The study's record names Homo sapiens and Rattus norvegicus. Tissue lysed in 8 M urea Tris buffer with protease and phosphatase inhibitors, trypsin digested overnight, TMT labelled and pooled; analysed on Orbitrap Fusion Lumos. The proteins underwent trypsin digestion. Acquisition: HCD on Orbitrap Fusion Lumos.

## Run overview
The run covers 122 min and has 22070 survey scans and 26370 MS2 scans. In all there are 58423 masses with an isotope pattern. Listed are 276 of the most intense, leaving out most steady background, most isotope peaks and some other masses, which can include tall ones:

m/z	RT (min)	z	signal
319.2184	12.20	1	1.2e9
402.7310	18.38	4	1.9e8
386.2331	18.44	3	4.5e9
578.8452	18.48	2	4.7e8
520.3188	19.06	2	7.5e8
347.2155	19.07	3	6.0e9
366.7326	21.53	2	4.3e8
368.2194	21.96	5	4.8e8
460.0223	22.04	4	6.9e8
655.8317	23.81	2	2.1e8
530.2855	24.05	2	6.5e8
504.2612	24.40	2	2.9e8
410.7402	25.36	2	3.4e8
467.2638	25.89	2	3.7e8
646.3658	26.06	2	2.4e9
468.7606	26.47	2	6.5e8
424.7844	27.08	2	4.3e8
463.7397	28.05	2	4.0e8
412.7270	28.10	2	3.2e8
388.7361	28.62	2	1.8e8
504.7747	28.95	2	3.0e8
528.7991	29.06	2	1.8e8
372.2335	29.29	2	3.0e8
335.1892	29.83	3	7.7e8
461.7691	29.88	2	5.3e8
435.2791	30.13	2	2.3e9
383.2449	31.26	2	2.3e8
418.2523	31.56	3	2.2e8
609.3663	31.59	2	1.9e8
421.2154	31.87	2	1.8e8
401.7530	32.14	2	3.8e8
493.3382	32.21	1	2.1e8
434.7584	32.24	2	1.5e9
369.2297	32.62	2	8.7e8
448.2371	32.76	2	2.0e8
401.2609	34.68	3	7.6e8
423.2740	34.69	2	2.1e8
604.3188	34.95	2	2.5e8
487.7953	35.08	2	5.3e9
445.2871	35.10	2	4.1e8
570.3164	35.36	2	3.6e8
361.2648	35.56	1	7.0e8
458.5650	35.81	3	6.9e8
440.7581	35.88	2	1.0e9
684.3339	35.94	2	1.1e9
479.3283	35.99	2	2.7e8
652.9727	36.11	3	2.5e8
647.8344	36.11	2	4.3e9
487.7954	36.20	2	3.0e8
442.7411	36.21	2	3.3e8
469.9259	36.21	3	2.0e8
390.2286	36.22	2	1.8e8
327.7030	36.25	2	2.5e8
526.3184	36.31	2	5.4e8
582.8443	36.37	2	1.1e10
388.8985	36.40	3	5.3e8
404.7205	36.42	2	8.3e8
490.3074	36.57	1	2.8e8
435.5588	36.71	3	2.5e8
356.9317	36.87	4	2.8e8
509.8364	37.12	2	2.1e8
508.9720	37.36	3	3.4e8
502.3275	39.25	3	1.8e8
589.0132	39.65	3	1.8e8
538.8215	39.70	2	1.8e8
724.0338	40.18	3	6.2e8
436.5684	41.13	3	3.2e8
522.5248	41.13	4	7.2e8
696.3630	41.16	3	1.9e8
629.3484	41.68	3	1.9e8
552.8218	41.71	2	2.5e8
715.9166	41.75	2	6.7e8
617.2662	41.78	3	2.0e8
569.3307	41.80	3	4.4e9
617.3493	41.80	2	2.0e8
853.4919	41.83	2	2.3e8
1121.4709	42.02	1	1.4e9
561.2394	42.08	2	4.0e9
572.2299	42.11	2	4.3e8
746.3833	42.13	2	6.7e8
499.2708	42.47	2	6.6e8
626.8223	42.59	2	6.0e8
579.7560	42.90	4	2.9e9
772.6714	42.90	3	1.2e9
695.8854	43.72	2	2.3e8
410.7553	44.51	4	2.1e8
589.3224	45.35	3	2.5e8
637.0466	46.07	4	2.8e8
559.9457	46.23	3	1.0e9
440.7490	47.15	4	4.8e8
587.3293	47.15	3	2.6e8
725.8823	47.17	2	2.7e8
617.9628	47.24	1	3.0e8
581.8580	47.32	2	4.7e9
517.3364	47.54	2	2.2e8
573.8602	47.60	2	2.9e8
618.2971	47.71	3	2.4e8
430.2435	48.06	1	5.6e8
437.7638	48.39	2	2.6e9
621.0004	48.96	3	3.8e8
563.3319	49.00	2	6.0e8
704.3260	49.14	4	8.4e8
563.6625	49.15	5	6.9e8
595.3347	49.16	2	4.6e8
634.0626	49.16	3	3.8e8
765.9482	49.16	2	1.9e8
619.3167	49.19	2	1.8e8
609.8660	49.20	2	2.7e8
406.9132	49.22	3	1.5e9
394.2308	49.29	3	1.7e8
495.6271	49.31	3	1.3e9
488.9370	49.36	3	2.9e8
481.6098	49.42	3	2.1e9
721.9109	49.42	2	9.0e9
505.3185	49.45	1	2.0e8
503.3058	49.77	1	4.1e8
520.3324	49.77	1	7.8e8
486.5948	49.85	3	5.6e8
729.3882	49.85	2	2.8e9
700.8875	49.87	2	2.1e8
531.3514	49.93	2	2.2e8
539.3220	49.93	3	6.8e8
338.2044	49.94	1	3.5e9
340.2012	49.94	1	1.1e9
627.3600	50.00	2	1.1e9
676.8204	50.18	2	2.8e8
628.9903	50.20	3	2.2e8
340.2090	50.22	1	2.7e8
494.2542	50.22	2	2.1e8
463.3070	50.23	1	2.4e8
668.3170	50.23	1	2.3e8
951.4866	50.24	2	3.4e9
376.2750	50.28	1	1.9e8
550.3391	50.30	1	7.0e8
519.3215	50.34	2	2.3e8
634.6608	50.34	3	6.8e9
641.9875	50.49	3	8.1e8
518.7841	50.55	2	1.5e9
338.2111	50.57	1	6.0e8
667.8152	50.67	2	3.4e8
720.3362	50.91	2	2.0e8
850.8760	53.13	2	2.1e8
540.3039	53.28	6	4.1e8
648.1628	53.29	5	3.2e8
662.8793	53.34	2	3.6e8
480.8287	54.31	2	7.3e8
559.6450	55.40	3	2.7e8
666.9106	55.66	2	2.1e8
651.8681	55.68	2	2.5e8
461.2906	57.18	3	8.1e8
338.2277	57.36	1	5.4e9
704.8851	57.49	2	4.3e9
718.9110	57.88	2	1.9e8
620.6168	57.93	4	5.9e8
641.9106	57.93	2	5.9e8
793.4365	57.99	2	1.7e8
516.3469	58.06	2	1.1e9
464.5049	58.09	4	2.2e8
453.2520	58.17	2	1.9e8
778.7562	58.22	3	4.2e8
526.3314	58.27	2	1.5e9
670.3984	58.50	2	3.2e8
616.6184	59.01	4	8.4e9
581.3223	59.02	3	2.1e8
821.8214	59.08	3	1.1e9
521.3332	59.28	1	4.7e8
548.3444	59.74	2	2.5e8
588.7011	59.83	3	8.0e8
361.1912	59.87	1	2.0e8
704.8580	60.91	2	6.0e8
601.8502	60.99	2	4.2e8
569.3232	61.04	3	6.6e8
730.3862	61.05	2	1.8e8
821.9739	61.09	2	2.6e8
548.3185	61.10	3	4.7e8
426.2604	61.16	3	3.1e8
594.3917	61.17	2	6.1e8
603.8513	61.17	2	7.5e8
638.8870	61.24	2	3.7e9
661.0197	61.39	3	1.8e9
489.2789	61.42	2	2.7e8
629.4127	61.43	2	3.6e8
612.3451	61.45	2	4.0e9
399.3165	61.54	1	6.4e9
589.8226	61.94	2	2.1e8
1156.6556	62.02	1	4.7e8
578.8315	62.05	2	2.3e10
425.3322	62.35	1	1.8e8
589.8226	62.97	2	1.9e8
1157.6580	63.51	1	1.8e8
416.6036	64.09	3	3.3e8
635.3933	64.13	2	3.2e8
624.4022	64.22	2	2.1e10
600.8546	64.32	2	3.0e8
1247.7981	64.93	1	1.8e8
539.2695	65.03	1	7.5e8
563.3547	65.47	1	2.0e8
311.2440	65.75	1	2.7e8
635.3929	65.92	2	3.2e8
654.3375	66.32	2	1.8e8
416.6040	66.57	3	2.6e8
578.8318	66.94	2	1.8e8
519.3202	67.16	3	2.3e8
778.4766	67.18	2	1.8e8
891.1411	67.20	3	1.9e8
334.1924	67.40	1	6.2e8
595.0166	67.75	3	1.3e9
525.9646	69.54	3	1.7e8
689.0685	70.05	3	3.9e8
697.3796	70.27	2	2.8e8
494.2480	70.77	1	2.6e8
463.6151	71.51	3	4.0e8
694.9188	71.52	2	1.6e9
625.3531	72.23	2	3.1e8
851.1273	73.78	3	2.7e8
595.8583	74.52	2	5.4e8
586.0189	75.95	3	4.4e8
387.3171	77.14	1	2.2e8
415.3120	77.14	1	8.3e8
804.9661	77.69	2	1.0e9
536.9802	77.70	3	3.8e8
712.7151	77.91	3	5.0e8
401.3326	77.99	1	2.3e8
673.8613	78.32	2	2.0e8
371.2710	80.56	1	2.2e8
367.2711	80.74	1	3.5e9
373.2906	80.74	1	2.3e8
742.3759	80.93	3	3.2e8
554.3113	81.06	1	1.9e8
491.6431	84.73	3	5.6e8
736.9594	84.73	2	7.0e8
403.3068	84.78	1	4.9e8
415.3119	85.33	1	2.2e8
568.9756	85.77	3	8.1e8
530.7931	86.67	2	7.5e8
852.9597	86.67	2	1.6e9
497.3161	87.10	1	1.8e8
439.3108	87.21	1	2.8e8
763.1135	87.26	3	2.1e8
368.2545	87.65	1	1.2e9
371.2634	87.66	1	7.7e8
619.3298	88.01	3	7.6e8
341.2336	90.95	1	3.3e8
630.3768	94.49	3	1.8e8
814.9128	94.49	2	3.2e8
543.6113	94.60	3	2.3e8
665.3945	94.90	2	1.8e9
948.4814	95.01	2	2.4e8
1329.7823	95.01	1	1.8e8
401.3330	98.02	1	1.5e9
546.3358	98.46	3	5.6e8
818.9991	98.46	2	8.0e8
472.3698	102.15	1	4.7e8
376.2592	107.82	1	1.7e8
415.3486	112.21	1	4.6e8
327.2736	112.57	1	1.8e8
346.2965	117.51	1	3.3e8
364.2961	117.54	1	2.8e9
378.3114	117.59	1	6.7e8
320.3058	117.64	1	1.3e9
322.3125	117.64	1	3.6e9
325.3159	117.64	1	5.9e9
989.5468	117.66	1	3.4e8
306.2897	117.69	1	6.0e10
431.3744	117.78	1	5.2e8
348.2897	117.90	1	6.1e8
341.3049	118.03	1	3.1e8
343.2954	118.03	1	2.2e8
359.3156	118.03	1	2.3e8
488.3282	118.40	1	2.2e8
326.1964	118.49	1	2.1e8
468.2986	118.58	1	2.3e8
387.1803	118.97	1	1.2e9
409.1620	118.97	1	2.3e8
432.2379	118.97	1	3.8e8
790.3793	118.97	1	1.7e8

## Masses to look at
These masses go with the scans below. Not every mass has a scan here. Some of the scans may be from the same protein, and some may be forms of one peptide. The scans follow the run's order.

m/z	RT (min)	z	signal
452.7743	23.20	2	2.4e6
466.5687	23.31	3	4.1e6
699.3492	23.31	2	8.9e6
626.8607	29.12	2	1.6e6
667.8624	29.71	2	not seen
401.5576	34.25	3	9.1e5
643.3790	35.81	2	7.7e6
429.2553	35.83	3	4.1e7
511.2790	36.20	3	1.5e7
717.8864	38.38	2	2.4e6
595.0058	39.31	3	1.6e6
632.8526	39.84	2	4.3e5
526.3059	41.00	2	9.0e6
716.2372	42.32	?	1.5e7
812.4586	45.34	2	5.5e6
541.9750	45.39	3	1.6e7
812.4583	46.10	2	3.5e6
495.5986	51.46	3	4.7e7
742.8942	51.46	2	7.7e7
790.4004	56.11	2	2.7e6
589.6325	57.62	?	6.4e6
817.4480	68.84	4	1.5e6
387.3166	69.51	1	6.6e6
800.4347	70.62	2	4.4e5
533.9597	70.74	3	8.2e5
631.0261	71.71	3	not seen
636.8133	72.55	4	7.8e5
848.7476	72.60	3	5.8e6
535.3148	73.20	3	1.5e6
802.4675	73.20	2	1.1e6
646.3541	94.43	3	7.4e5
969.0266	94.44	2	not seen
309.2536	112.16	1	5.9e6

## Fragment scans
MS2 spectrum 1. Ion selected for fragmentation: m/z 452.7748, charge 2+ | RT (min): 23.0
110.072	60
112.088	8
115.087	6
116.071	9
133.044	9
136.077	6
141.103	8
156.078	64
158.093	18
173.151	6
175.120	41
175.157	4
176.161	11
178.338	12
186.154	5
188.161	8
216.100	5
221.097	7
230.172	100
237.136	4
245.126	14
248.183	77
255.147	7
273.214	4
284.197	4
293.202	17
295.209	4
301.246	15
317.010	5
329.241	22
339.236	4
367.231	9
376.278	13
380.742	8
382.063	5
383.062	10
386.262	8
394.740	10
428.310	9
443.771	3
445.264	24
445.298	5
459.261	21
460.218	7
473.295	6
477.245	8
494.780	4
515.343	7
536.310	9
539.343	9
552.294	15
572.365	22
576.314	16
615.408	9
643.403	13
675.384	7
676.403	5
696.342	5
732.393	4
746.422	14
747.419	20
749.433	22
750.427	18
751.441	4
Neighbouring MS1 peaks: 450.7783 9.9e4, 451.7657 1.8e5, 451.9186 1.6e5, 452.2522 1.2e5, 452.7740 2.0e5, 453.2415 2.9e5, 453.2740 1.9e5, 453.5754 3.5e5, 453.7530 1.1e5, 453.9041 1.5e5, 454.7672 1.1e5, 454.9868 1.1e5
Peak assignments:
y1 175.120
y5 477.245
y6 576.314
b1 329.241
b2 428.310
b3 515.343
b4 572.365
b5 643.403
y1-NH3 158.093
y2-NH3 245.126
y5-NH3 460.218
a1 301.246
a5 615.408
precursor-H2O^2+ 443.771
internal SGA 216.100
imm(R-NH3) 112.088
tag ion 230.172
ID: [TMT6plex]-VVSGASR
How sure: almost certain, 99%
Source protein: Protocadherin gamma-C3 (PCDHGC3, Q9UN70, Homo sapiens)

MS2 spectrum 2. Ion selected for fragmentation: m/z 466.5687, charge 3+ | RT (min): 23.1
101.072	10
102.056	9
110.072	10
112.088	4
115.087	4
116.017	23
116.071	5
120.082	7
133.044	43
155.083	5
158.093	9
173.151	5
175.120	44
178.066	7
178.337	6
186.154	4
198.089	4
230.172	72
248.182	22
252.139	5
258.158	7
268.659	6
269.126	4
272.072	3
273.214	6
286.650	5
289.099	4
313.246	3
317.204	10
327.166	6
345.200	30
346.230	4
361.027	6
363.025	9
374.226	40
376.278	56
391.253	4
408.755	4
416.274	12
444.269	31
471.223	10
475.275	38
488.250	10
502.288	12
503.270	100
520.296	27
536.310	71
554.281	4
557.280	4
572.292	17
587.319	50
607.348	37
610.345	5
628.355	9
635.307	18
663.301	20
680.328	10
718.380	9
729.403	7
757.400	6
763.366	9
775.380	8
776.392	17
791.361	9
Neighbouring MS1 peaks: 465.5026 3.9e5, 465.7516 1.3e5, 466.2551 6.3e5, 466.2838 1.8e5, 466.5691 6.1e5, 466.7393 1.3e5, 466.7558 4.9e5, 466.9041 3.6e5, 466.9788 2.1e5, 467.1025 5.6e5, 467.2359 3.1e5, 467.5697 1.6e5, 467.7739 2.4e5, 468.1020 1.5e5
Peak assignments:
y1 376.278
y2 536.310
y2^2+ 268.659
y3 607.348
b1 317.204
b2 374.226
b3 503.270
b4 663.301
b5 791.361
y4-NH3 718.380
a2 346.230
a3 475.275
a4 635.307
a5 763.366
imm(Q) 101.072
imm(E) 102.056
imm(C(cam)) 133.044
tag ion 230.172
ID: [TMT6plex]-SGEC[Carbamidomethyl]QAC[Carbamidomethyl]K[TMT6plex]
How sure: almost certain, 99%
Source protein: Ephrin type-A receptor 4 (EPHA4, P54764, Homo sapiens)

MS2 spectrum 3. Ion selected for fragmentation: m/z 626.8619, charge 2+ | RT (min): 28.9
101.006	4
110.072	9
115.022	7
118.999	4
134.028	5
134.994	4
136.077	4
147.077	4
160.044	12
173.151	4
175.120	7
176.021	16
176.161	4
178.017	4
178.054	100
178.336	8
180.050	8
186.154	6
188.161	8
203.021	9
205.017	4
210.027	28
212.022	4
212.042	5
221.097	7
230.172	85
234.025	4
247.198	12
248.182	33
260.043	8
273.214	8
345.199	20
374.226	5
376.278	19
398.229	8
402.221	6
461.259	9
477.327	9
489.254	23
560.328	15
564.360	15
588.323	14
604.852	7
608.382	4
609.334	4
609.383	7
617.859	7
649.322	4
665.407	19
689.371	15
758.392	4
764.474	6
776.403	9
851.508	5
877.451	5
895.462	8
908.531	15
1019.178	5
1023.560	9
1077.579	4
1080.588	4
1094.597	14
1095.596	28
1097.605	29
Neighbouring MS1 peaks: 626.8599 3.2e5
Peak assignments:
y1 376.278
y2 477.327
y3 564.360
y4 665.407
y5 764.474
y6 851.508
y7 908.531
b1 345.199
b2 402.221
b3 489.254
b4 588.323
b5 689.371
b6 776.403
b7 877.451
b6-H2O 758.392
a2 374.226
a3 461.259
a4 560.328
precursor-H2O^2+ 617.859
tag ion 230.172
ID: [TMT6plex]-DGSVTSTK[TMT6plex]
How sure: almost certain, 99%
Source protein: Receptor-type tyrosine-protein phosphatase zeta (PTPRZ1, P23471, Homo sapiens)

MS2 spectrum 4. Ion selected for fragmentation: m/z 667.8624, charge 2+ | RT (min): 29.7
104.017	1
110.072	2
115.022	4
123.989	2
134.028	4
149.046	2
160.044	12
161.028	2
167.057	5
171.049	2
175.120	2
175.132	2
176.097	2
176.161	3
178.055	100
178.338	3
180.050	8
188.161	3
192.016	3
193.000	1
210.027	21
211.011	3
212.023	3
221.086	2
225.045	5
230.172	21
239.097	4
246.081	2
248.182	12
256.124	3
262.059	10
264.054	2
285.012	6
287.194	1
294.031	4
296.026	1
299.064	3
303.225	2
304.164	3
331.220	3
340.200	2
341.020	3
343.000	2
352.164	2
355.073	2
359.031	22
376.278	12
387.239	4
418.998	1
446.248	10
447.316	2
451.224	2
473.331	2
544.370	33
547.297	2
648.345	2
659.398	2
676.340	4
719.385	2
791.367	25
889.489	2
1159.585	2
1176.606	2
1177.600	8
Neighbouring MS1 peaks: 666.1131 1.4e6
Peak assignments:
y1 376.278
y2 447.316
y3 544.370
y4 659.398
y6 889.489
b1 331.220
b2 446.248
b3 547.297
b4 676.340
b5 791.367
a1 303.225
a4 648.345
tag ion 230.172
ID: [TMT6plex]-TDTEDPAK[TMT6plex]
How sure: almost certain, 99%
Source protein: Retinol-binding protein 4 (RBP4, P02753, Homo sapiens)

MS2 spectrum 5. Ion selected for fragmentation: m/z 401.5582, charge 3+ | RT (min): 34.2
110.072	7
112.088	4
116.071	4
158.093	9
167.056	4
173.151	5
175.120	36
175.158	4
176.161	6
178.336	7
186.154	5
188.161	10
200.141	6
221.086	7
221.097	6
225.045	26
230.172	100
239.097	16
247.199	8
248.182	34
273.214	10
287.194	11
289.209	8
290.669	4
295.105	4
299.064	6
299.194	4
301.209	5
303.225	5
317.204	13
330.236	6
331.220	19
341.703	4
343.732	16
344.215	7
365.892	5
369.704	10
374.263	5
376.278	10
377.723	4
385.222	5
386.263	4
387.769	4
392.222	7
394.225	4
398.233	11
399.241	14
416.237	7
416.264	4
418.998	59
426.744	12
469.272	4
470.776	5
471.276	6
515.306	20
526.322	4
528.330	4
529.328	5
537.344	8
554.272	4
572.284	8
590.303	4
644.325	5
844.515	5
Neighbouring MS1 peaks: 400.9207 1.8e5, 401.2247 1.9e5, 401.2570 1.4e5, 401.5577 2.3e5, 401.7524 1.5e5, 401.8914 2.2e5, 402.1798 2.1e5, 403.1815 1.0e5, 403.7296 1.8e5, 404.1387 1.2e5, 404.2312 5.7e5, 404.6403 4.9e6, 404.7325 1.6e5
Peak assignments: none
ID: unidentified

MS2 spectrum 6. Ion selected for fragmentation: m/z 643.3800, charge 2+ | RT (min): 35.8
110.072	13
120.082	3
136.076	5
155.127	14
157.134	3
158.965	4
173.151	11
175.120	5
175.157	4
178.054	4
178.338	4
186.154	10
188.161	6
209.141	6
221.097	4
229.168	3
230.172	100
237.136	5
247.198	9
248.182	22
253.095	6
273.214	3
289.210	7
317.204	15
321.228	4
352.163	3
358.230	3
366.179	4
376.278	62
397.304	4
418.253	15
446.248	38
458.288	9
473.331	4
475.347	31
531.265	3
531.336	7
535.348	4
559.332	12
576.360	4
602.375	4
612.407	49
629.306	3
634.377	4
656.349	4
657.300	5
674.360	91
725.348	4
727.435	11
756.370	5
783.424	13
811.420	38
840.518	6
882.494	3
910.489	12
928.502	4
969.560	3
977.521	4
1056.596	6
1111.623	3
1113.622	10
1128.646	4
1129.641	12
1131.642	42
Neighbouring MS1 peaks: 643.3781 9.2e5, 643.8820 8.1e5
Peak assignments:
y1 376.278
y2 475.347
y3 612.407
y4 727.435
y5 840.518
y6 969.560
b1 317.204
b2 446.248
b3 559.332
b4 674.360
b5 811.420
b6 910.489
b4-H2O 656.349
a1 289.210
a2 418.253
a3 531.336
a5 783.424
a6 882.494
precursor-H2O^2+ 634.377
internal HV-CO 209.141
internal HV 237.136
internal DH 253.095
internal DHV 352.163
internal IDH 366.179
imm(H) 110.072
tag ion 230.172
ID: [TMT6plex]-SEIDHVK[TMT6plex]
How sure: almost certain, 99%
Source protein: Keratin, type II cytoskeletal 6B (KRT6B, P04259, Homo sapiens) (or a close relative)

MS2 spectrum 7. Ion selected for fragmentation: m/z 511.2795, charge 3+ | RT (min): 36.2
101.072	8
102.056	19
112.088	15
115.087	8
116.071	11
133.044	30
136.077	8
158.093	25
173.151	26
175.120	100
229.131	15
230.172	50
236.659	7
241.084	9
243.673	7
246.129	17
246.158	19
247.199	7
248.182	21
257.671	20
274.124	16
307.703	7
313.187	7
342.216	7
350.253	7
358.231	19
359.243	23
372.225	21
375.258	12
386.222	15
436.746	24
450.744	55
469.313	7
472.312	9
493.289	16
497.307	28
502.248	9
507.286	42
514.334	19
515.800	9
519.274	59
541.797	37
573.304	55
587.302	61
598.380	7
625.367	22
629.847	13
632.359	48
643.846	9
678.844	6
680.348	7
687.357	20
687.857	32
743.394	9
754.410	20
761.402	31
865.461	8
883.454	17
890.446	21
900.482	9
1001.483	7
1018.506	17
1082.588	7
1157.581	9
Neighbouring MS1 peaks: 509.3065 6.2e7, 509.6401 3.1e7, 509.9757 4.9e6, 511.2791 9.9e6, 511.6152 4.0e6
Peak assignments:
y1 175.120
y2 246.158
y3 359.243
y4 519.274
y5 632.359
y6 761.402
y7 890.446
y8 1018.506
b1 358.231
b2 514.334
b2^2+ 257.671
b4^2+ 386.222
b5 900.482
b5^2+ 450.744
b6^2+ 507.286
b7^2+ 587.302
b8^2+ 643.846
y1-NH3 158.093
y2-NH3 229.131
y3-NH3 342.216
y4-NH3 502.248
y6-H2O 743.394
y8-NH3 1001.483
y9-NH3 1157.581
b2-NH3 497.307
b3-NH3 625.367
b3-NH3^2+ 313.187
b4-NH3 754.410
b5-NH3 883.454
internal LC[Carbamidomethyl]-CO 246.129
internal LC[Carbamidomethyl] 274.124
imm(Q) 101.072
imm(E) 102.056
imm(R-NH3) 112.088
imm(C(cam)) 133.044
tag ion 230.172
ID: [TMT6plex]-QRQEELC[Carbamidomethyl]LAR
How sure: almost certain, 99%
Source protein: Retinol-binding protein 4 (RBP4, P02753, Homo sapiens)

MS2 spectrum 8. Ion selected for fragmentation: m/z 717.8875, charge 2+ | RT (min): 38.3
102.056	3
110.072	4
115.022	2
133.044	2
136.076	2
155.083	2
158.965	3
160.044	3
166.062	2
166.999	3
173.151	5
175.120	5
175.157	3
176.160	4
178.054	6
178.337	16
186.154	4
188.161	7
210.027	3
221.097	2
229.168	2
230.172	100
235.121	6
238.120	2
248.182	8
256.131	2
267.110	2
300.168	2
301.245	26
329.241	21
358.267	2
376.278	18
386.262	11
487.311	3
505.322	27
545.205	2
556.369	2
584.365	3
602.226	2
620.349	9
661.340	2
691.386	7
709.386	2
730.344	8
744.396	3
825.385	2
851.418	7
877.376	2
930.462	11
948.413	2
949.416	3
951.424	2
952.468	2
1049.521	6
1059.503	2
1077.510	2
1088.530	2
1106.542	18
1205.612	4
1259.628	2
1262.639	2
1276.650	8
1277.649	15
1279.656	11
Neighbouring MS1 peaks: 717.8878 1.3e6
Peak assignments:
y1 376.278
y2 505.322
y3 620.349
y4 691.386
y5 851.418
y6 952.468
y7 1049.521
y8 1106.542
b1 329.241
b2 386.262
b4 584.365
b5 744.396
b7 930.462
b8 1059.503
y2-H2O 487.311
y8-H2O 1088.530
a1 301.245
a2 358.267
a4 556.369
internal GPT-H2O 238.120
internal GPT 256.131
internal PTC[Carbamidomethyl]AD 545.205
imm(E) 102.056
imm(C(cam)) 133.044
tag ion 230.172
ID: [TMT6plex]-VGPTC[Carbamidomethyl]ADEK[TMT6plex]
How sure: almost certain, 99%
Source protein: Agrin (AGRN, O00468, Homo sapiens)

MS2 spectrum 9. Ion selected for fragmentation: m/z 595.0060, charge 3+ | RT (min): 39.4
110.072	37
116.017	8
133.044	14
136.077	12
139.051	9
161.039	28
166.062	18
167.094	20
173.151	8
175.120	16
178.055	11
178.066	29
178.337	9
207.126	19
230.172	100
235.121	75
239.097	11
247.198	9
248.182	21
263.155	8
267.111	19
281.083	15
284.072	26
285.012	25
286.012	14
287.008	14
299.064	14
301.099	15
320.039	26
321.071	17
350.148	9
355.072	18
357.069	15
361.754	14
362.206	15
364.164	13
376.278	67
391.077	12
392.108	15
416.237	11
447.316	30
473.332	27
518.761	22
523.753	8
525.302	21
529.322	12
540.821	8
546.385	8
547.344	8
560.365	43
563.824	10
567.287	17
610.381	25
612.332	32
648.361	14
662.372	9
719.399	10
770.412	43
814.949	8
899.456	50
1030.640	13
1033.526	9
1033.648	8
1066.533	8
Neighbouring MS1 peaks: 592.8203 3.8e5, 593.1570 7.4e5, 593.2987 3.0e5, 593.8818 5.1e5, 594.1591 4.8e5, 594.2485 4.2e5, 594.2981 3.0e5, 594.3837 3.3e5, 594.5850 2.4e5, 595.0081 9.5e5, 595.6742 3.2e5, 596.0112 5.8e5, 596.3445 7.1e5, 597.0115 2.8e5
Peak assignments:
y1 376.278
y2 473.332
y3 560.365
y7 1033.526
b6^2+ 612.332
imm(C(cam)) 133.044
imm(Y) 136.077
tag ion 230.172
ID: [TMT6plex]-K[TMT6plex]YPTC[Carbamidomethyl]N[Deamidated]SPK[TMT6plex]
How sure: about even, 50%
Runners-up: other, about even, 50%
Source protein: Receptor-type tyrosine-protein phosphatase zeta (PTPRZ1, P23471, Homo sapiens), if the peptide is right

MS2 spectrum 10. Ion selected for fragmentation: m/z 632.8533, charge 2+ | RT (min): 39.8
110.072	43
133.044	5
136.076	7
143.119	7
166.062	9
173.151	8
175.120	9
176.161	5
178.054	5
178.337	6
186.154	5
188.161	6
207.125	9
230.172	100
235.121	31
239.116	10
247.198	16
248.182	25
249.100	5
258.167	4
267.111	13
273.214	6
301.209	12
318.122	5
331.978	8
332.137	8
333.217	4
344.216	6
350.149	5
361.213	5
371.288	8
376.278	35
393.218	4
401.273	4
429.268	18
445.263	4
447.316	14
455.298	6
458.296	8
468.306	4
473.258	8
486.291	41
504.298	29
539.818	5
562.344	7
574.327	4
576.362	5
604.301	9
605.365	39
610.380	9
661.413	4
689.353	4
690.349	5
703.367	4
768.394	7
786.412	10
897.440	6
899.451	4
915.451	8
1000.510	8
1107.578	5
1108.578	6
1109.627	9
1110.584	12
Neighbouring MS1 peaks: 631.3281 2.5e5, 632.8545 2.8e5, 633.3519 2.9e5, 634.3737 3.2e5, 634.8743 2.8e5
Peak assignments:
y1 376.278
y3 562.344
y4 661.413
b1 344.216
b2 473.258
b3 604.301
b4 703.367
a2 445.263
tag ion 230.172
ID: [TMT6plex]-NEMVGEK[TMT6plex]
How sure: highly likely, 90%
Source protein: Histidine--tRNA ligase, cytoplasmic (HARS1, P12081, Homo sapiens)

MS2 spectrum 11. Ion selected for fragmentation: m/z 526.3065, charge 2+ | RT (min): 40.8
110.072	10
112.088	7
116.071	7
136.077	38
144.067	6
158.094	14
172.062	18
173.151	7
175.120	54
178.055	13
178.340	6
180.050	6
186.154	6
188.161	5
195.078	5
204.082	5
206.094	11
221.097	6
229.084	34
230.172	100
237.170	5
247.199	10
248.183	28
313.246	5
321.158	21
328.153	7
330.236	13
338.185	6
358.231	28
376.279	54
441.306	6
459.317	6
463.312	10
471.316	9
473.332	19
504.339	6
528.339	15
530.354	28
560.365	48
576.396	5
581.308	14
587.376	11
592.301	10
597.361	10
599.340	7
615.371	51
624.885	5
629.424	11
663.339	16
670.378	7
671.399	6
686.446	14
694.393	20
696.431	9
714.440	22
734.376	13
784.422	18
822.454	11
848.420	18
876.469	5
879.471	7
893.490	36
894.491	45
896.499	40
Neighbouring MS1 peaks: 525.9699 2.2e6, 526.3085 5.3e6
Peak assignments:
y1 175.120
y2 338.185
y5 581.308
y6 694.393
b1 358.231
b2 471.316
b3 528.339
b4 615.371
b5 714.440
y1-NH3 158.094
y2-NH3 321.158
b4-H2O 597.361
b5-H2O 696.431
a1 330.236
a4 587.376
a5 686.446
imm(R-NH3) 112.088
imm(Y) 136.077
tag ion 230.172
ID: [TMT6plex]-QIGSVYR
How sure: almost certain, 99%
Source protein: Histidine-rich glycoprotein (HRG, P04196, Homo sapiens)

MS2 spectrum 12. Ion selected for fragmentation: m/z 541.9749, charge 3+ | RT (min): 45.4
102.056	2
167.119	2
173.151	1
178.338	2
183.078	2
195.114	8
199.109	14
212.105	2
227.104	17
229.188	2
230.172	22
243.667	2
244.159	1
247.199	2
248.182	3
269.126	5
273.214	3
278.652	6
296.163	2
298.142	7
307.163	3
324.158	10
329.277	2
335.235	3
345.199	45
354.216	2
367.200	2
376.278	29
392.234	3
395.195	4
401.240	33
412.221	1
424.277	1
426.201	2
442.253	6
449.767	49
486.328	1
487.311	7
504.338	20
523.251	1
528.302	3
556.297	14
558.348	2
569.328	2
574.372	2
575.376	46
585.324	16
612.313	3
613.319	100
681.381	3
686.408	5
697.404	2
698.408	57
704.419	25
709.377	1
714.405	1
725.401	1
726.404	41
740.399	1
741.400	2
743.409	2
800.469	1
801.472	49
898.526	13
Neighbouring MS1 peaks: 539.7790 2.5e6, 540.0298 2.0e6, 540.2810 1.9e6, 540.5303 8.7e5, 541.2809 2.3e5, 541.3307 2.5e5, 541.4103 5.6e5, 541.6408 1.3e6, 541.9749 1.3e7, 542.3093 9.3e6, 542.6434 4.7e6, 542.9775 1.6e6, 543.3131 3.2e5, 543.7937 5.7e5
Peak assignments:
y1 376.278
y2 504.338
y3 575.376
y4 704.419
y5 801.472
y5^2+ 401.240
y6 898.526
y6^2+ 449.767
b1 345.199
b2 442.253
b3 556.297
b4 613.319
b5 726.404
y2-H2O 486.328
y2-NH3 487.311
y2-NH3^2+ 244.159
y3-NH3 558.348
y4-H2O 686.408
y5-H2O^2+ 392.234
b5-NH3 709.377
a3 528.302
a4 585.324
a5 698.408
internal PP-CO 167.119
internal PP 195.114
internal PE-CO 199.109
internal PN 212.105
internal PE 227.104
internal PNG 269.126
internal PEA 298.142
internal PPE 324.158
internal PPEA 395.195
internal PEAQ 426.201
internal PPEAQ 523.251
imm(E) 102.056
tag ion 230.172
ID: [TMT6plex]-DPNGLPPEAQK[TMT6plex]
How sure: almost certain, 99%
Source protein: Retinol-binding protein 4 (RBP4, P02753, Homo sapiens)

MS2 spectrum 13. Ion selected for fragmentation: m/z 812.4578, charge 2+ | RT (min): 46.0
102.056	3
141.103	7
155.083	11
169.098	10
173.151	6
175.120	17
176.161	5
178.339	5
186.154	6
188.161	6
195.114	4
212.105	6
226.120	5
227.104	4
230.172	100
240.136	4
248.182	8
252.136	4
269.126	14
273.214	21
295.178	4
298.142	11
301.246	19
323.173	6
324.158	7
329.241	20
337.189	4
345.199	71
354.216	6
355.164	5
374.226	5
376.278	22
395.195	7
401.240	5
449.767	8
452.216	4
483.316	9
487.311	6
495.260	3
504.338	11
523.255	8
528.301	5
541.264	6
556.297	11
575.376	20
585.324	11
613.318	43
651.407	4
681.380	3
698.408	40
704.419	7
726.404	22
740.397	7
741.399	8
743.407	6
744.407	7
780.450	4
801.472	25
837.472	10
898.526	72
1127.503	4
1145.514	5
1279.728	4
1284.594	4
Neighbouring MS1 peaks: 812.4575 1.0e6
The same neutral mass as scan 12, in a different charge state. Recurring here: that scan's y1, y2, y3, y4, y5, y5^2+, y6 and y6^2+.
Peak assignments:
y1 376.278
y2 504.338
y3 575.376
y4 704.419
y5 801.472
y5^2+ 401.240
y6 898.526
y6^2+ 449.767
y10 1279.728
b1 345.199
b3 556.297
b4 613.318
b5 726.404
y2-NH3 487.311
a3 528.301
a4 585.324
a5 698.408
internal PP 195.114
internal PN 212.105
internal PE 227.104
internal PNG 269.126
internal PEA 298.142
internal PPE 324.158
internal PPEA 395.195
internal PPEAQ 523.255
imm(E) 102.056
tag ion 230.172
ID: [TMT6plex]-DPNGLPPEAQK[TMT6plex]
How sure: almost certain, 99%
Source protein: Retinol-binding protein 4 (RBP4, P02753, Homo sapiens)
Apparently also in the isolation window: [TMT6plex]-VPGPAEGPAEPAAEASDEAERR/3 at m/z 812.40, with y1 175.120, b3 483.316, b5 651.407, b6 780.450, b7 837.472

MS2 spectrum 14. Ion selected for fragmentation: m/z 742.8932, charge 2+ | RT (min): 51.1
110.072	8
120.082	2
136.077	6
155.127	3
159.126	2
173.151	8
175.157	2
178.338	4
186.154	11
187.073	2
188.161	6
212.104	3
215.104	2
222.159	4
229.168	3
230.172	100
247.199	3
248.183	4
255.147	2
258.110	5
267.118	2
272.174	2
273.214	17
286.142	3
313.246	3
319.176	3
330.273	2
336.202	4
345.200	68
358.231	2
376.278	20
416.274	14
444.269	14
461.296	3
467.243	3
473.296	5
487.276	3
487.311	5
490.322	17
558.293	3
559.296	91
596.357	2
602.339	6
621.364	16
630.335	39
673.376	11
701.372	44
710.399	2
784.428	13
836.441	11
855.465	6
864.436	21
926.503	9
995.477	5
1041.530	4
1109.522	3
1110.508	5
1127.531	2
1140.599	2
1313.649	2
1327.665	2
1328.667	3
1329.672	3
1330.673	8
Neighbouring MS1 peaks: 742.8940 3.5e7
Peak assignments:
y1 376.278
y2 490.322
y3 621.364
y4 784.428
y5 855.465
y6 926.503
y7 1041.530
y8 1140.599
b1 345.200
b2 444.269
b3 559.296
b4 630.335
b5 701.372
b6 864.436
b7 995.477
b8 1109.522
y2-NH3 473.296
a2 416.274
a4 602.339
a5 673.376
a6 836.441
internal DA 187.073
internal VD 215.104
internal DAA 258.110
internal VDA 286.142
imm(Y) 136.077
tag ion 230.172
ID: [TMT6plex]-DVDAAYMNK[TMT6plex]
How sure: almost certain, 99%
Source protein: Keratin, type II cytoskeletal 6B (KRT6B, P04259, Homo sapiens) (or a close relative)

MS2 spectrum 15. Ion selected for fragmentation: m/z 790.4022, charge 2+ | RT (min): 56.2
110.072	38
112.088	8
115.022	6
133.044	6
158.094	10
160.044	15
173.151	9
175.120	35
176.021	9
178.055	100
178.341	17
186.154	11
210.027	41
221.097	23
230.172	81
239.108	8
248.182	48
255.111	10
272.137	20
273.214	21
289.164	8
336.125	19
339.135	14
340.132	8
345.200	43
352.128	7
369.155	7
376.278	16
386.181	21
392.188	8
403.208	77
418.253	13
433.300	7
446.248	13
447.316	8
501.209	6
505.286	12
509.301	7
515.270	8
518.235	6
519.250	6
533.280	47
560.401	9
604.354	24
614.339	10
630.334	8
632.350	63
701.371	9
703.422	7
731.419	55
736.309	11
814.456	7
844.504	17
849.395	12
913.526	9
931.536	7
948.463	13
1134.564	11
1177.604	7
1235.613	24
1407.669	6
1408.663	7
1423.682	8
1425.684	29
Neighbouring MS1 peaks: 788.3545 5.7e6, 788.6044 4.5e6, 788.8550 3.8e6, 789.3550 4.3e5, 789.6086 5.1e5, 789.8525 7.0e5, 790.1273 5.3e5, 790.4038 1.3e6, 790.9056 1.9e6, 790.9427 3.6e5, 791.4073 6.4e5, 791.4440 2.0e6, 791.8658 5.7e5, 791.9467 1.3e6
Peak assignments:
y1 175.120
y2 289.164
y3 403.208
y4 518.235
y6 736.309
y7 849.395
y8 948.463
y10 1134.564
y11 1235.613
b1 345.200
b2 446.248
b3 533.280
b4 632.350
b5 731.419
b6 844.504
b7 931.536
b9 1177.604
y1-NH3 158.094
y2-NH3 272.137
y3-NH3 386.181
y4-NH3 501.209
b3-H2O 515.270
b4-H2O 614.339
b7-H2O 913.526
a2 418.253
a3 505.286
a4 604.354
a5 703.422
imm(R-NH3) 112.088
tag ion 230.172
ID: [TMT6plex]-DTSVVLSMDNNR
How sure: almost certain, 99%
Source protein: Keratin, type II cytoskeletal 6B (KRT6B, P04259, Homo sapiens) (or a close relative)

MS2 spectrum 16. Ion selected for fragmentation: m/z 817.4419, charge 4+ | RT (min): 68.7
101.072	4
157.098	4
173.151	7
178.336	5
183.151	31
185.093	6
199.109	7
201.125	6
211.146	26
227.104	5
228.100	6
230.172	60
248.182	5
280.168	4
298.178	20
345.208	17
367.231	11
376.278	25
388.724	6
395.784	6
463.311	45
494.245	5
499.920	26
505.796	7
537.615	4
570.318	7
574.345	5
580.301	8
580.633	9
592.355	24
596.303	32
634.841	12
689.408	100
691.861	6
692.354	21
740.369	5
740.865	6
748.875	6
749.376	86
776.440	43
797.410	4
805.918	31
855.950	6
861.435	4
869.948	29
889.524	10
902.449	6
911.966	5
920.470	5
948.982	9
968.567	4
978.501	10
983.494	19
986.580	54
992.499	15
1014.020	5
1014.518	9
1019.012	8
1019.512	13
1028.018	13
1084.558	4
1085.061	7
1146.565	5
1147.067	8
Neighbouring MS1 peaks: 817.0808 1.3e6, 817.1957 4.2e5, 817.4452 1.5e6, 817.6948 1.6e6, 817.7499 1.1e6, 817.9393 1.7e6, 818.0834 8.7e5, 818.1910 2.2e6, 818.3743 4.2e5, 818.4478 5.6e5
Peak assignments:
y1 376.278
y2 463.311
y3 592.355
y4 689.408
y4^2+ 345.208
y5 776.440
y5^2+ 388.724
y6 889.524
y7 986.580
b1 367.231
b3 596.303
b5^2+ 505.796
b6^2+ 570.318
b7^2+ 634.841
b8^2+ 691.861
b9^2+ 749.376
b9^3+ 499.920
b10^2+ 805.918
b10^3+ 537.615
b11^2+ 869.948
b11^3+ 580.301
b12^2+ 920.470
b13^2+ 948.982
b14^2+ 992.499
b15^2+ 1028.018
b16^2+ 1084.558
y3-H2O 574.345
y7-H2O 968.567
b9-H2O^2+ 740.369
b9-NH3^2+ 740.865
b10-NH3^2+ 797.410
b11-NH3^2+ 861.435
b12-NH3^2+ 911.966
b14-H2O^2+ 983.494
b15-H2O^2+ 1019.012
b15-NH3^2+ 1019.512
internal SP-CO 157.098
internal LP-CO 183.151
internal SP 185.093
internal PE-CO 199.109
internal LS 201.125
internal LP 211.146
internal PE 227.104
internal PLS-H2O 280.168
internal PLS 298.178
imm(Q) 101.072
tag ion 230.172
b11^3+ M+1 580.633
b16^2+ M+1 1085.061
ID: [TMT6plex]-HNDGK[TMT6plex]EENDIQTGSALLPLSPESK[TMT6plex]
How sure: almost certain, 99%
Source protein: Receptor-type tyrosine-protein phosphatase zeta (PTPRZ1, P23471, Homo sapiens)

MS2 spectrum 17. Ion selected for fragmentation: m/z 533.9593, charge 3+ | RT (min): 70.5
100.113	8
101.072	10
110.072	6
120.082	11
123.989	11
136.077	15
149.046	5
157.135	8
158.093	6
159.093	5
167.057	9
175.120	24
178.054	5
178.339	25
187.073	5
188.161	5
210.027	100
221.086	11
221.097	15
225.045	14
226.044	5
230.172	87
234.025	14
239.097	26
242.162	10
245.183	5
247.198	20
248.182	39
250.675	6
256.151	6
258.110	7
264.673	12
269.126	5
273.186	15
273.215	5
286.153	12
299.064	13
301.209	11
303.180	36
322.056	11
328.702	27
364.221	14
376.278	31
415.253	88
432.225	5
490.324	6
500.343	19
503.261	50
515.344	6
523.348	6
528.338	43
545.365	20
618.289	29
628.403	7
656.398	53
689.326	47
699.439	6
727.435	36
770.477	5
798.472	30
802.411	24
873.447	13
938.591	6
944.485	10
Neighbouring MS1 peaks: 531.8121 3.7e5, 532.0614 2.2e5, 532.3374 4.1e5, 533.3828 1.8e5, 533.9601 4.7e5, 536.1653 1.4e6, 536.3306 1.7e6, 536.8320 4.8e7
Peak assignments:
y1 175.120
y2 303.180
y3 432.225
y4 503.261
y5 618.289
y6 689.326
y7 802.411
y8 873.447
y9 944.485
b1 301.209
b2 415.253
b3 528.338
b4 656.398
b5 727.435
b6 798.472
y1-NH3 158.093
y2-NH3 286.153
a1 273.215
a3 500.343
a4 628.403
a5 699.439
a6 770.477
internal AD 187.073
internal EQ 258.110
imm(Q) 101.072
tag ion 230.172
ID: [TMT6plex]-ANLQAAIADAEQR
How sure: almost certain, 99%
Source protein: Keratin, type II cytoskeletal 6B (KRT6B, P04259, Homo sapiens) (or a close relative)

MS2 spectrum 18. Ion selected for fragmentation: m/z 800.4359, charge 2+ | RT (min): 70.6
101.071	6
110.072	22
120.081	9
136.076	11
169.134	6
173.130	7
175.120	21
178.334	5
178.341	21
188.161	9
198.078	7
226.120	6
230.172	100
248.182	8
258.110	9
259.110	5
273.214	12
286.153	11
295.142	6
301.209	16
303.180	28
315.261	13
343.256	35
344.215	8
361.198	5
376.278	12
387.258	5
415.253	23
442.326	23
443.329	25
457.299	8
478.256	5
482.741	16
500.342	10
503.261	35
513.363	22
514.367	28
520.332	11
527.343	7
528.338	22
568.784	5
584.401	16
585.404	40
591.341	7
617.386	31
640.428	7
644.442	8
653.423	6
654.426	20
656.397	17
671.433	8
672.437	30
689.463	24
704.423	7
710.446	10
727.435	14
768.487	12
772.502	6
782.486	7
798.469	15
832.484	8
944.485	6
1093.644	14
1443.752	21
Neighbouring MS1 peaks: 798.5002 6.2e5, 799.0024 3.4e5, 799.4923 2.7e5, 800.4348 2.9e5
The same neutral mass as scan 17, in a different charge state and at about the same time. The peaks in common include scan 17's b3, b4, b5, b6, y1, y2, y4 and y9.
Peak assignments:
y1 175.120
y2 303.180
y4 503.261
y9 944.485
b1 301.209
b2 415.253
b3 528.338
b4 656.397
b5 727.435
b6 798.469
y2-NH3 286.153
a1 273.214
a2 387.258
a3 500.342
internal ADA 258.110
imm(Q) 101.071
tag ion 230.172
ID: [TMT6plex]-ANLQAAIADAEQR
How sure: almost certain, 99%
Source protein: Keratin, type II cytoskeletal 6B (KRT6B, P04259, Homo sapiens) (or a close relative)

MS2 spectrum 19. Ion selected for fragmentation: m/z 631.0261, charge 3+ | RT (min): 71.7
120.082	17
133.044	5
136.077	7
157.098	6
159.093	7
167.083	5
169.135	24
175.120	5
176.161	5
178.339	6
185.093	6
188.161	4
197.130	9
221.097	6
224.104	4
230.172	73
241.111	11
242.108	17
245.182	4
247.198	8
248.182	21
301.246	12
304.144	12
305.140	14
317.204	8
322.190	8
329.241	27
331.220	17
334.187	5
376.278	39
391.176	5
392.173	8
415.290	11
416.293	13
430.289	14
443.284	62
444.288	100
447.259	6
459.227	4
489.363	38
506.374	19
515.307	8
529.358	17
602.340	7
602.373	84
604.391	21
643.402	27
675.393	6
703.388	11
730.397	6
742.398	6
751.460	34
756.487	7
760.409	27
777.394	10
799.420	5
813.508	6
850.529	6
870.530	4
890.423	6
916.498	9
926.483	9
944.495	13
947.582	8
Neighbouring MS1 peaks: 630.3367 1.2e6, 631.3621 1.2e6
Peak assignments:
y1 376.278
y2 489.363
y2^2+ 245.182
y3 604.391
y4 751.460
y5 850.529
y6 947.582
b1 331.220
b3 515.307
b4 602.340
b5 703.388
b6 760.409
b8 944.495
b6-H2O 742.398
b8-H2O 926.483
a5 675.393
a8 916.498
internal PVFD 459.227
imm(F) 120.082
tag ion 230.172
ID: [TMT6plex]-TPSSTGPSPVFDIK[TMT6plex]
How sure: almost certain, 99%
Source protein: Receptor-type tyrosine-protein phosphatase eta (PTPRJ, Q12913, Homo sapiens)

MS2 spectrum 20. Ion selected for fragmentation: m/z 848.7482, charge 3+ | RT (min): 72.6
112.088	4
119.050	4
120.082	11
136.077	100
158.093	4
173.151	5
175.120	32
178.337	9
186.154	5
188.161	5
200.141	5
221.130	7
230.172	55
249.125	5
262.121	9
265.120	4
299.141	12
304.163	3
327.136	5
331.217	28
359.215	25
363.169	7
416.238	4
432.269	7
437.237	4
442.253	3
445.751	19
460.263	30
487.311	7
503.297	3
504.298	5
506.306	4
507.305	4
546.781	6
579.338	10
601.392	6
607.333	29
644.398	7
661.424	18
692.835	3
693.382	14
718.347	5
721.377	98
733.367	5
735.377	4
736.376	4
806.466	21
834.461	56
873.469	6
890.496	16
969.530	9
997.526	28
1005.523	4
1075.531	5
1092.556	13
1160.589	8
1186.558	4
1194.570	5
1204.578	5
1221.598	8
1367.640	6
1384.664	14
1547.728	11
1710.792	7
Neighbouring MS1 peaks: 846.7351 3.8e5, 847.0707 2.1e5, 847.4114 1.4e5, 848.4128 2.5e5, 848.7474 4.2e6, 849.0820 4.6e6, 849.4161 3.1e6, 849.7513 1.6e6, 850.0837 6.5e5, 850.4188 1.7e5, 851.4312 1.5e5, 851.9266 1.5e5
Peak assignments:
y1 175.120
y2 304.163
y3 661.424
y3^2+ 331.217
y5 890.496
y5^2+ 445.751
y6 1005.523
y7 1092.556
y7^2+ 546.781
y8 1221.598
y9 1384.664
y9^2+ 692.835
y10 1547.728
y11 1710.792
b1 359.215
b2 460.263
b3 607.333
b4 721.377
b5 834.461
b6 997.526
b7 1160.589
y1-NH3 158.093
y3-NH3 644.398
y5-NH3 873.469
y5-NH3^2+ 437.237
y7-NH3 1075.531
y8-NH3 1204.578
y9-NH3 1367.640
b2-H2O 442.253
a2 432.269
a3 579.338
a4 693.382
a5 806.466
a6 969.530
internal TF-CO 221.130
internal TF 249.125
internal FN 262.121
internal YY-CO 299.141
internal YY 327.136
internal TFN 363.169
internal K[TMT6plex]E 487.311
imm(R-NH3) 112.088
imm(F) 120.082
imm(Y) 136.077
tag ion 230.172
ID: [TMT6plex]-ETFNLYYYESDNDK[TMT6plex]ER
How sure: almost certain, 99%
Source protein: Ephrin type-A receptor 4 (EPHA4, P54764, Homo sapiens)

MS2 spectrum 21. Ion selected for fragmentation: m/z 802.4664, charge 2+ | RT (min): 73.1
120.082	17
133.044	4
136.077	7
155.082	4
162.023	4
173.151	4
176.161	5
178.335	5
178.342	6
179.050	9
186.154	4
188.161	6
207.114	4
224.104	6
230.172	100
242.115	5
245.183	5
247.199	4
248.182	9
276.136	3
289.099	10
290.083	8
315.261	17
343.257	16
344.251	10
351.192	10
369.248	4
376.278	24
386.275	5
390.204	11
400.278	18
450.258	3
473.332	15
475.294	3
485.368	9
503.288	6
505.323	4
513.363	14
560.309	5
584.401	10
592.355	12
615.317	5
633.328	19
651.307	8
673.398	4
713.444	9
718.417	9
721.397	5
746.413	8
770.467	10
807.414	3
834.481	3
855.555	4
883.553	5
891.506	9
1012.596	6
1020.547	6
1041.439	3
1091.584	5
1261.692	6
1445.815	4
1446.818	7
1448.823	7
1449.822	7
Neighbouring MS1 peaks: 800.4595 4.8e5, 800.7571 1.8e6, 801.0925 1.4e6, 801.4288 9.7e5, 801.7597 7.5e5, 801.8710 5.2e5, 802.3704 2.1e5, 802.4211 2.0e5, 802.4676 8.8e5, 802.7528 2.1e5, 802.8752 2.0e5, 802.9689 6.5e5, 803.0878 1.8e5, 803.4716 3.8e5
Peak assignments:
y1 376.278
y2 505.323
y3 592.355
y4 721.397
y5 834.481
y6 891.506
y7 1020.547
y8 1091.584
y10 1261.692
b1 343.257
b2 400.278
b3 513.363
b4 584.401
b5 713.444
b6 770.467
b7 883.553
b8 1012.596
a1 315.261
a3 485.368
a7 855.555
tag ion 230.172
ID: [TMT6plex]-IGLAEGLESEK[TMT6plex]
How sure: almost certain, 99%
Source protein: Receptor-type tyrosine-protein phosphatase zeta (PTPRZ1, P23471, Homo sapiens)

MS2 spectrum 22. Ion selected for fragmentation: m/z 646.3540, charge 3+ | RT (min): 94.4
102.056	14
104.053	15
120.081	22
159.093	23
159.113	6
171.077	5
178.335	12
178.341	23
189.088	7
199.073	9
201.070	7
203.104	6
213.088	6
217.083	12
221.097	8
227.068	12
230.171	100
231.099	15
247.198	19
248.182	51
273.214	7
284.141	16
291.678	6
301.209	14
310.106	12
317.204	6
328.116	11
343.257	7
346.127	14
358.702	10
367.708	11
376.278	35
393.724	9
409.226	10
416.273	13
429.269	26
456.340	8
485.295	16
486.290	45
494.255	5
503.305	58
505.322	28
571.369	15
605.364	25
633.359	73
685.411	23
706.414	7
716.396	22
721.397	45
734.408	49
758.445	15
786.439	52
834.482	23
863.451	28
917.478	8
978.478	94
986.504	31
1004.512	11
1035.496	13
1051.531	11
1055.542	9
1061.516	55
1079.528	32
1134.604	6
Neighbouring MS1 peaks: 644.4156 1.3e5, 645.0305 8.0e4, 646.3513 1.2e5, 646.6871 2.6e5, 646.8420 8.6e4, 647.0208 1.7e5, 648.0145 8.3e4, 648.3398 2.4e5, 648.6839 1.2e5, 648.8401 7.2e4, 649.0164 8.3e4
Peak assignments:
y1 376.278
y2 505.322
y4 721.397
y5 834.482
b1 317.204
b2 416.273
b3 503.305
b5 786.439
b6 917.478
b7 1004.512
y8-NH3 1134.604
b3-H2O 485.295
b7-H2O 986.504
a5 758.445
internal SEE-H2O 328.116
internal SEE 346.127
imm(E) 102.056
imm(M) 104.053
imm(W) 159.093
tag ion 230.171
ID: [TMT6plex]-SVSPWMSVLSEEK[TMT6plex]
How sure: almost certain, 99%
Source protein: Neuronal vesicle trafficking-associated protein 1 (NSG1, P42857, Homo sapiens)

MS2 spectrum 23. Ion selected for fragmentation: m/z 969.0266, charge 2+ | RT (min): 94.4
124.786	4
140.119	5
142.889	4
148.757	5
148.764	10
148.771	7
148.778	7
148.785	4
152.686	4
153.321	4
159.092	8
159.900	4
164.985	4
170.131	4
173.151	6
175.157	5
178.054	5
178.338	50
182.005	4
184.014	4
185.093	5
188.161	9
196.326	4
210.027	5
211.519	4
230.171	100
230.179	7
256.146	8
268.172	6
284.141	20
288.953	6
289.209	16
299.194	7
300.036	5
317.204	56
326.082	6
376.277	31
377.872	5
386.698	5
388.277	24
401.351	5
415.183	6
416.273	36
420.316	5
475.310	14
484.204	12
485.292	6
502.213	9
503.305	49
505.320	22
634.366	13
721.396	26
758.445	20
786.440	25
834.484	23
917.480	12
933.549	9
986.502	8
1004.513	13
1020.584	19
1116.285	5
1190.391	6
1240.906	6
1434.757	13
The same neutral mass as scan 22, in a different charge state and at about the same time. The peaks in common include that scan's b3, b5, b6, b7, y1, y2, y4 and y5.
Peak assignments:
y1 376.277
y2 505.320
y3 634.366
y4 721.396
y5 834.484
y6 933.549
y7 1020.584
y10 1434.757
b1 317.204
b2 416.273
b3 503.305
b5 786.440
b6 917.480
b7 1004.513
b3-H2O 485.292
b7-H2O 986.502
a1 289.209
a2 388.277
a3 475.310
a5 758.445
internal SP 185.093
internal PW-CO 256.146
internal PW 284.141
internal PWM 415.183
internal SPWM 502.213
imm(W) 159.092
tag ion 230.171
ID: [TMT6plex]-SVSPWMSVLSEEK[TMT6plex]
How sure: almost certain, 99%
Source protein: Neuronal vesicle trafficking-associated protein 1 (NSG1, P42857, Homo sapiens)

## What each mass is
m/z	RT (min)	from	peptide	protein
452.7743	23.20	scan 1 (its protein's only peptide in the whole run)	[TMT6plex]-VVSGASR	PCDHGC3 (rests on one peptide)
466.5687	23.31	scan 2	[TMT6plex]-SGEC[Carbamidomethyl]QAC[Carbamidomethyl]K[TMT6plex]	EPHA4
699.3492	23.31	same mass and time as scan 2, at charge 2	[TMT6plex]-SGEC[Carbamidomethyl]QAC[Carbamidomethyl]K[TMT6plex]	EPHA4
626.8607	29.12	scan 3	[TMT6plex]-DGSVTSTK[TMT6plex]	PTPRZ1
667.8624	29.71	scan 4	[TMT6plex]-TDTEDPAK[TMT6plex]	RBP4
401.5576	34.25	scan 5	no label	-
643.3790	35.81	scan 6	[TMT6plex]-SEIDHVK[TMT6plex]	KRT6B (or a close relative)
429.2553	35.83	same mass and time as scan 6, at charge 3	[TMT6plex]-SEIDHVK[TMT6plex]	KRT6B (or a close relative)
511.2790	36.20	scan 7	[TMT6plex]-QRQEELC[Carbamidomethyl]LAR	RBP4
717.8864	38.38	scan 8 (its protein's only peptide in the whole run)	[TMT6plex]-VGPTC[Carbamidomethyl]ADEK[TMT6plex]	AGRN (rests on one peptide)
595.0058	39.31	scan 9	[TMT6plex]-K[TMT6plex]YPTC[Carbamidomethyl]N[Deamidated]SPK[TMT6plex] (uncertain)	PTPRZ1, if the peptide is right
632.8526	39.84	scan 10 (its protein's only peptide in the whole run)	[TMT6plex]-NEMVGEK[TMT6plex]	HARS1 (rests on one peptide)
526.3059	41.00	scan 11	[TMT6plex]-QIGSVYR	HRG
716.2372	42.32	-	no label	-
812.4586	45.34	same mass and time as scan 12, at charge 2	[TMT6plex]-DPNGLPPEAQK[TMT6plex]	RBP4
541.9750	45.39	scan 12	[TMT6plex]-DPNGLPPEAQK[TMT6plex]	RBP4
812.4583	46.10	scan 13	[TMT6plex]-DPNGLPPEAQK[TMT6plex]	RBP4
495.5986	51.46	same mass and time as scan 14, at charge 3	[TMT6plex]-DVDAAYMNK[TMT6plex]	KRT6B (or a close relative)
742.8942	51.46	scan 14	[TMT6plex]-DVDAAYMNK[TMT6plex]	KRT6B (or a close relative)
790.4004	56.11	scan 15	[TMT6plex]-DTSVVLSMDNNR	KRT6B (or a close relative)
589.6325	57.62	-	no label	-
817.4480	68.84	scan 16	[TMT6plex]-HNDGK[TMT6plex]EENDIQTGSALLPLSPESK[TMT6plex]	PTPRZ1
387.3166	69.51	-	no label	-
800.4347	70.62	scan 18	[TMT6plex]-ANLQAAIADAEQR	KRT6B (or a close relative)
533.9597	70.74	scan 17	[TMT6plex]-ANLQAAIADAEQR	KRT6B (or a close relative)
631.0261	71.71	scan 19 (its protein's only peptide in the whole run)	[TMT6plex]-TPSSTGPSPVFDIK[TMT6plex]	PTPRJ (rests on one peptide)
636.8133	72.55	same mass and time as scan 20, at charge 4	[TMT6plex]-ETFNLYYYESDNDK[TMT6plex]ER	EPHA4
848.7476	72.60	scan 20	[TMT6plex]-ETFNLYYYESDNDK[TMT6plex]ER	EPHA4
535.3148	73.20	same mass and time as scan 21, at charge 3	[TMT6plex]-IGLAEGLESEK[TMT6plex]	PTPRZ1
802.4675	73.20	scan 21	[TMT6plex]-IGLAEGLESEK[TMT6plex]	PTPRZ1
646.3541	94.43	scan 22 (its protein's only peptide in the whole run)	[TMT6plex]-SVSPWMSVLSEEK[TMT6plex]	NSG1 (rests on one peptide)
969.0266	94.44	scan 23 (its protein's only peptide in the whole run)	[TMT6plex]-SVSPWMSVLSEEK[TMT6plex]	NSG1 (rests on one peptide)
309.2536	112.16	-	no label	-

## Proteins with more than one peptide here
- Scans 2 and 20: 2 peptides of Ephrin type-A receptor 4 (EPHA4, P54764, Homo sapiens). These scans cover residues 120-135 and 270-277 of its 986 residues.
- Scans 3, 16 and 21: 3 peptides of Receptor-type tyrosine-protein phosphatase zeta (PTPRZ1, P23471, Homo sapiens). These scans cover residues 1384-1391, 1515-1538 and 1625-1635 of its 2315 residues. Scan 9 may belong here too.
- Scans 4, 7, 12 and 13: 3 peptides of Retinol-binding protein 4 (RBP4, P02753, Homo sapiens). These scans cover residues 96-103, 158-168 and 172-181 of its 201 residues.
- Scans 6, 14, 15, 17 and 18: 4 peptides of Keratin, type II cytoskeletal 6B (KRT6B, P04259, Homo sapiens). These scans cover residues 273-281, 315-326, 393-399 and 403-415 of its 564 residues. Each could also come from a close relative.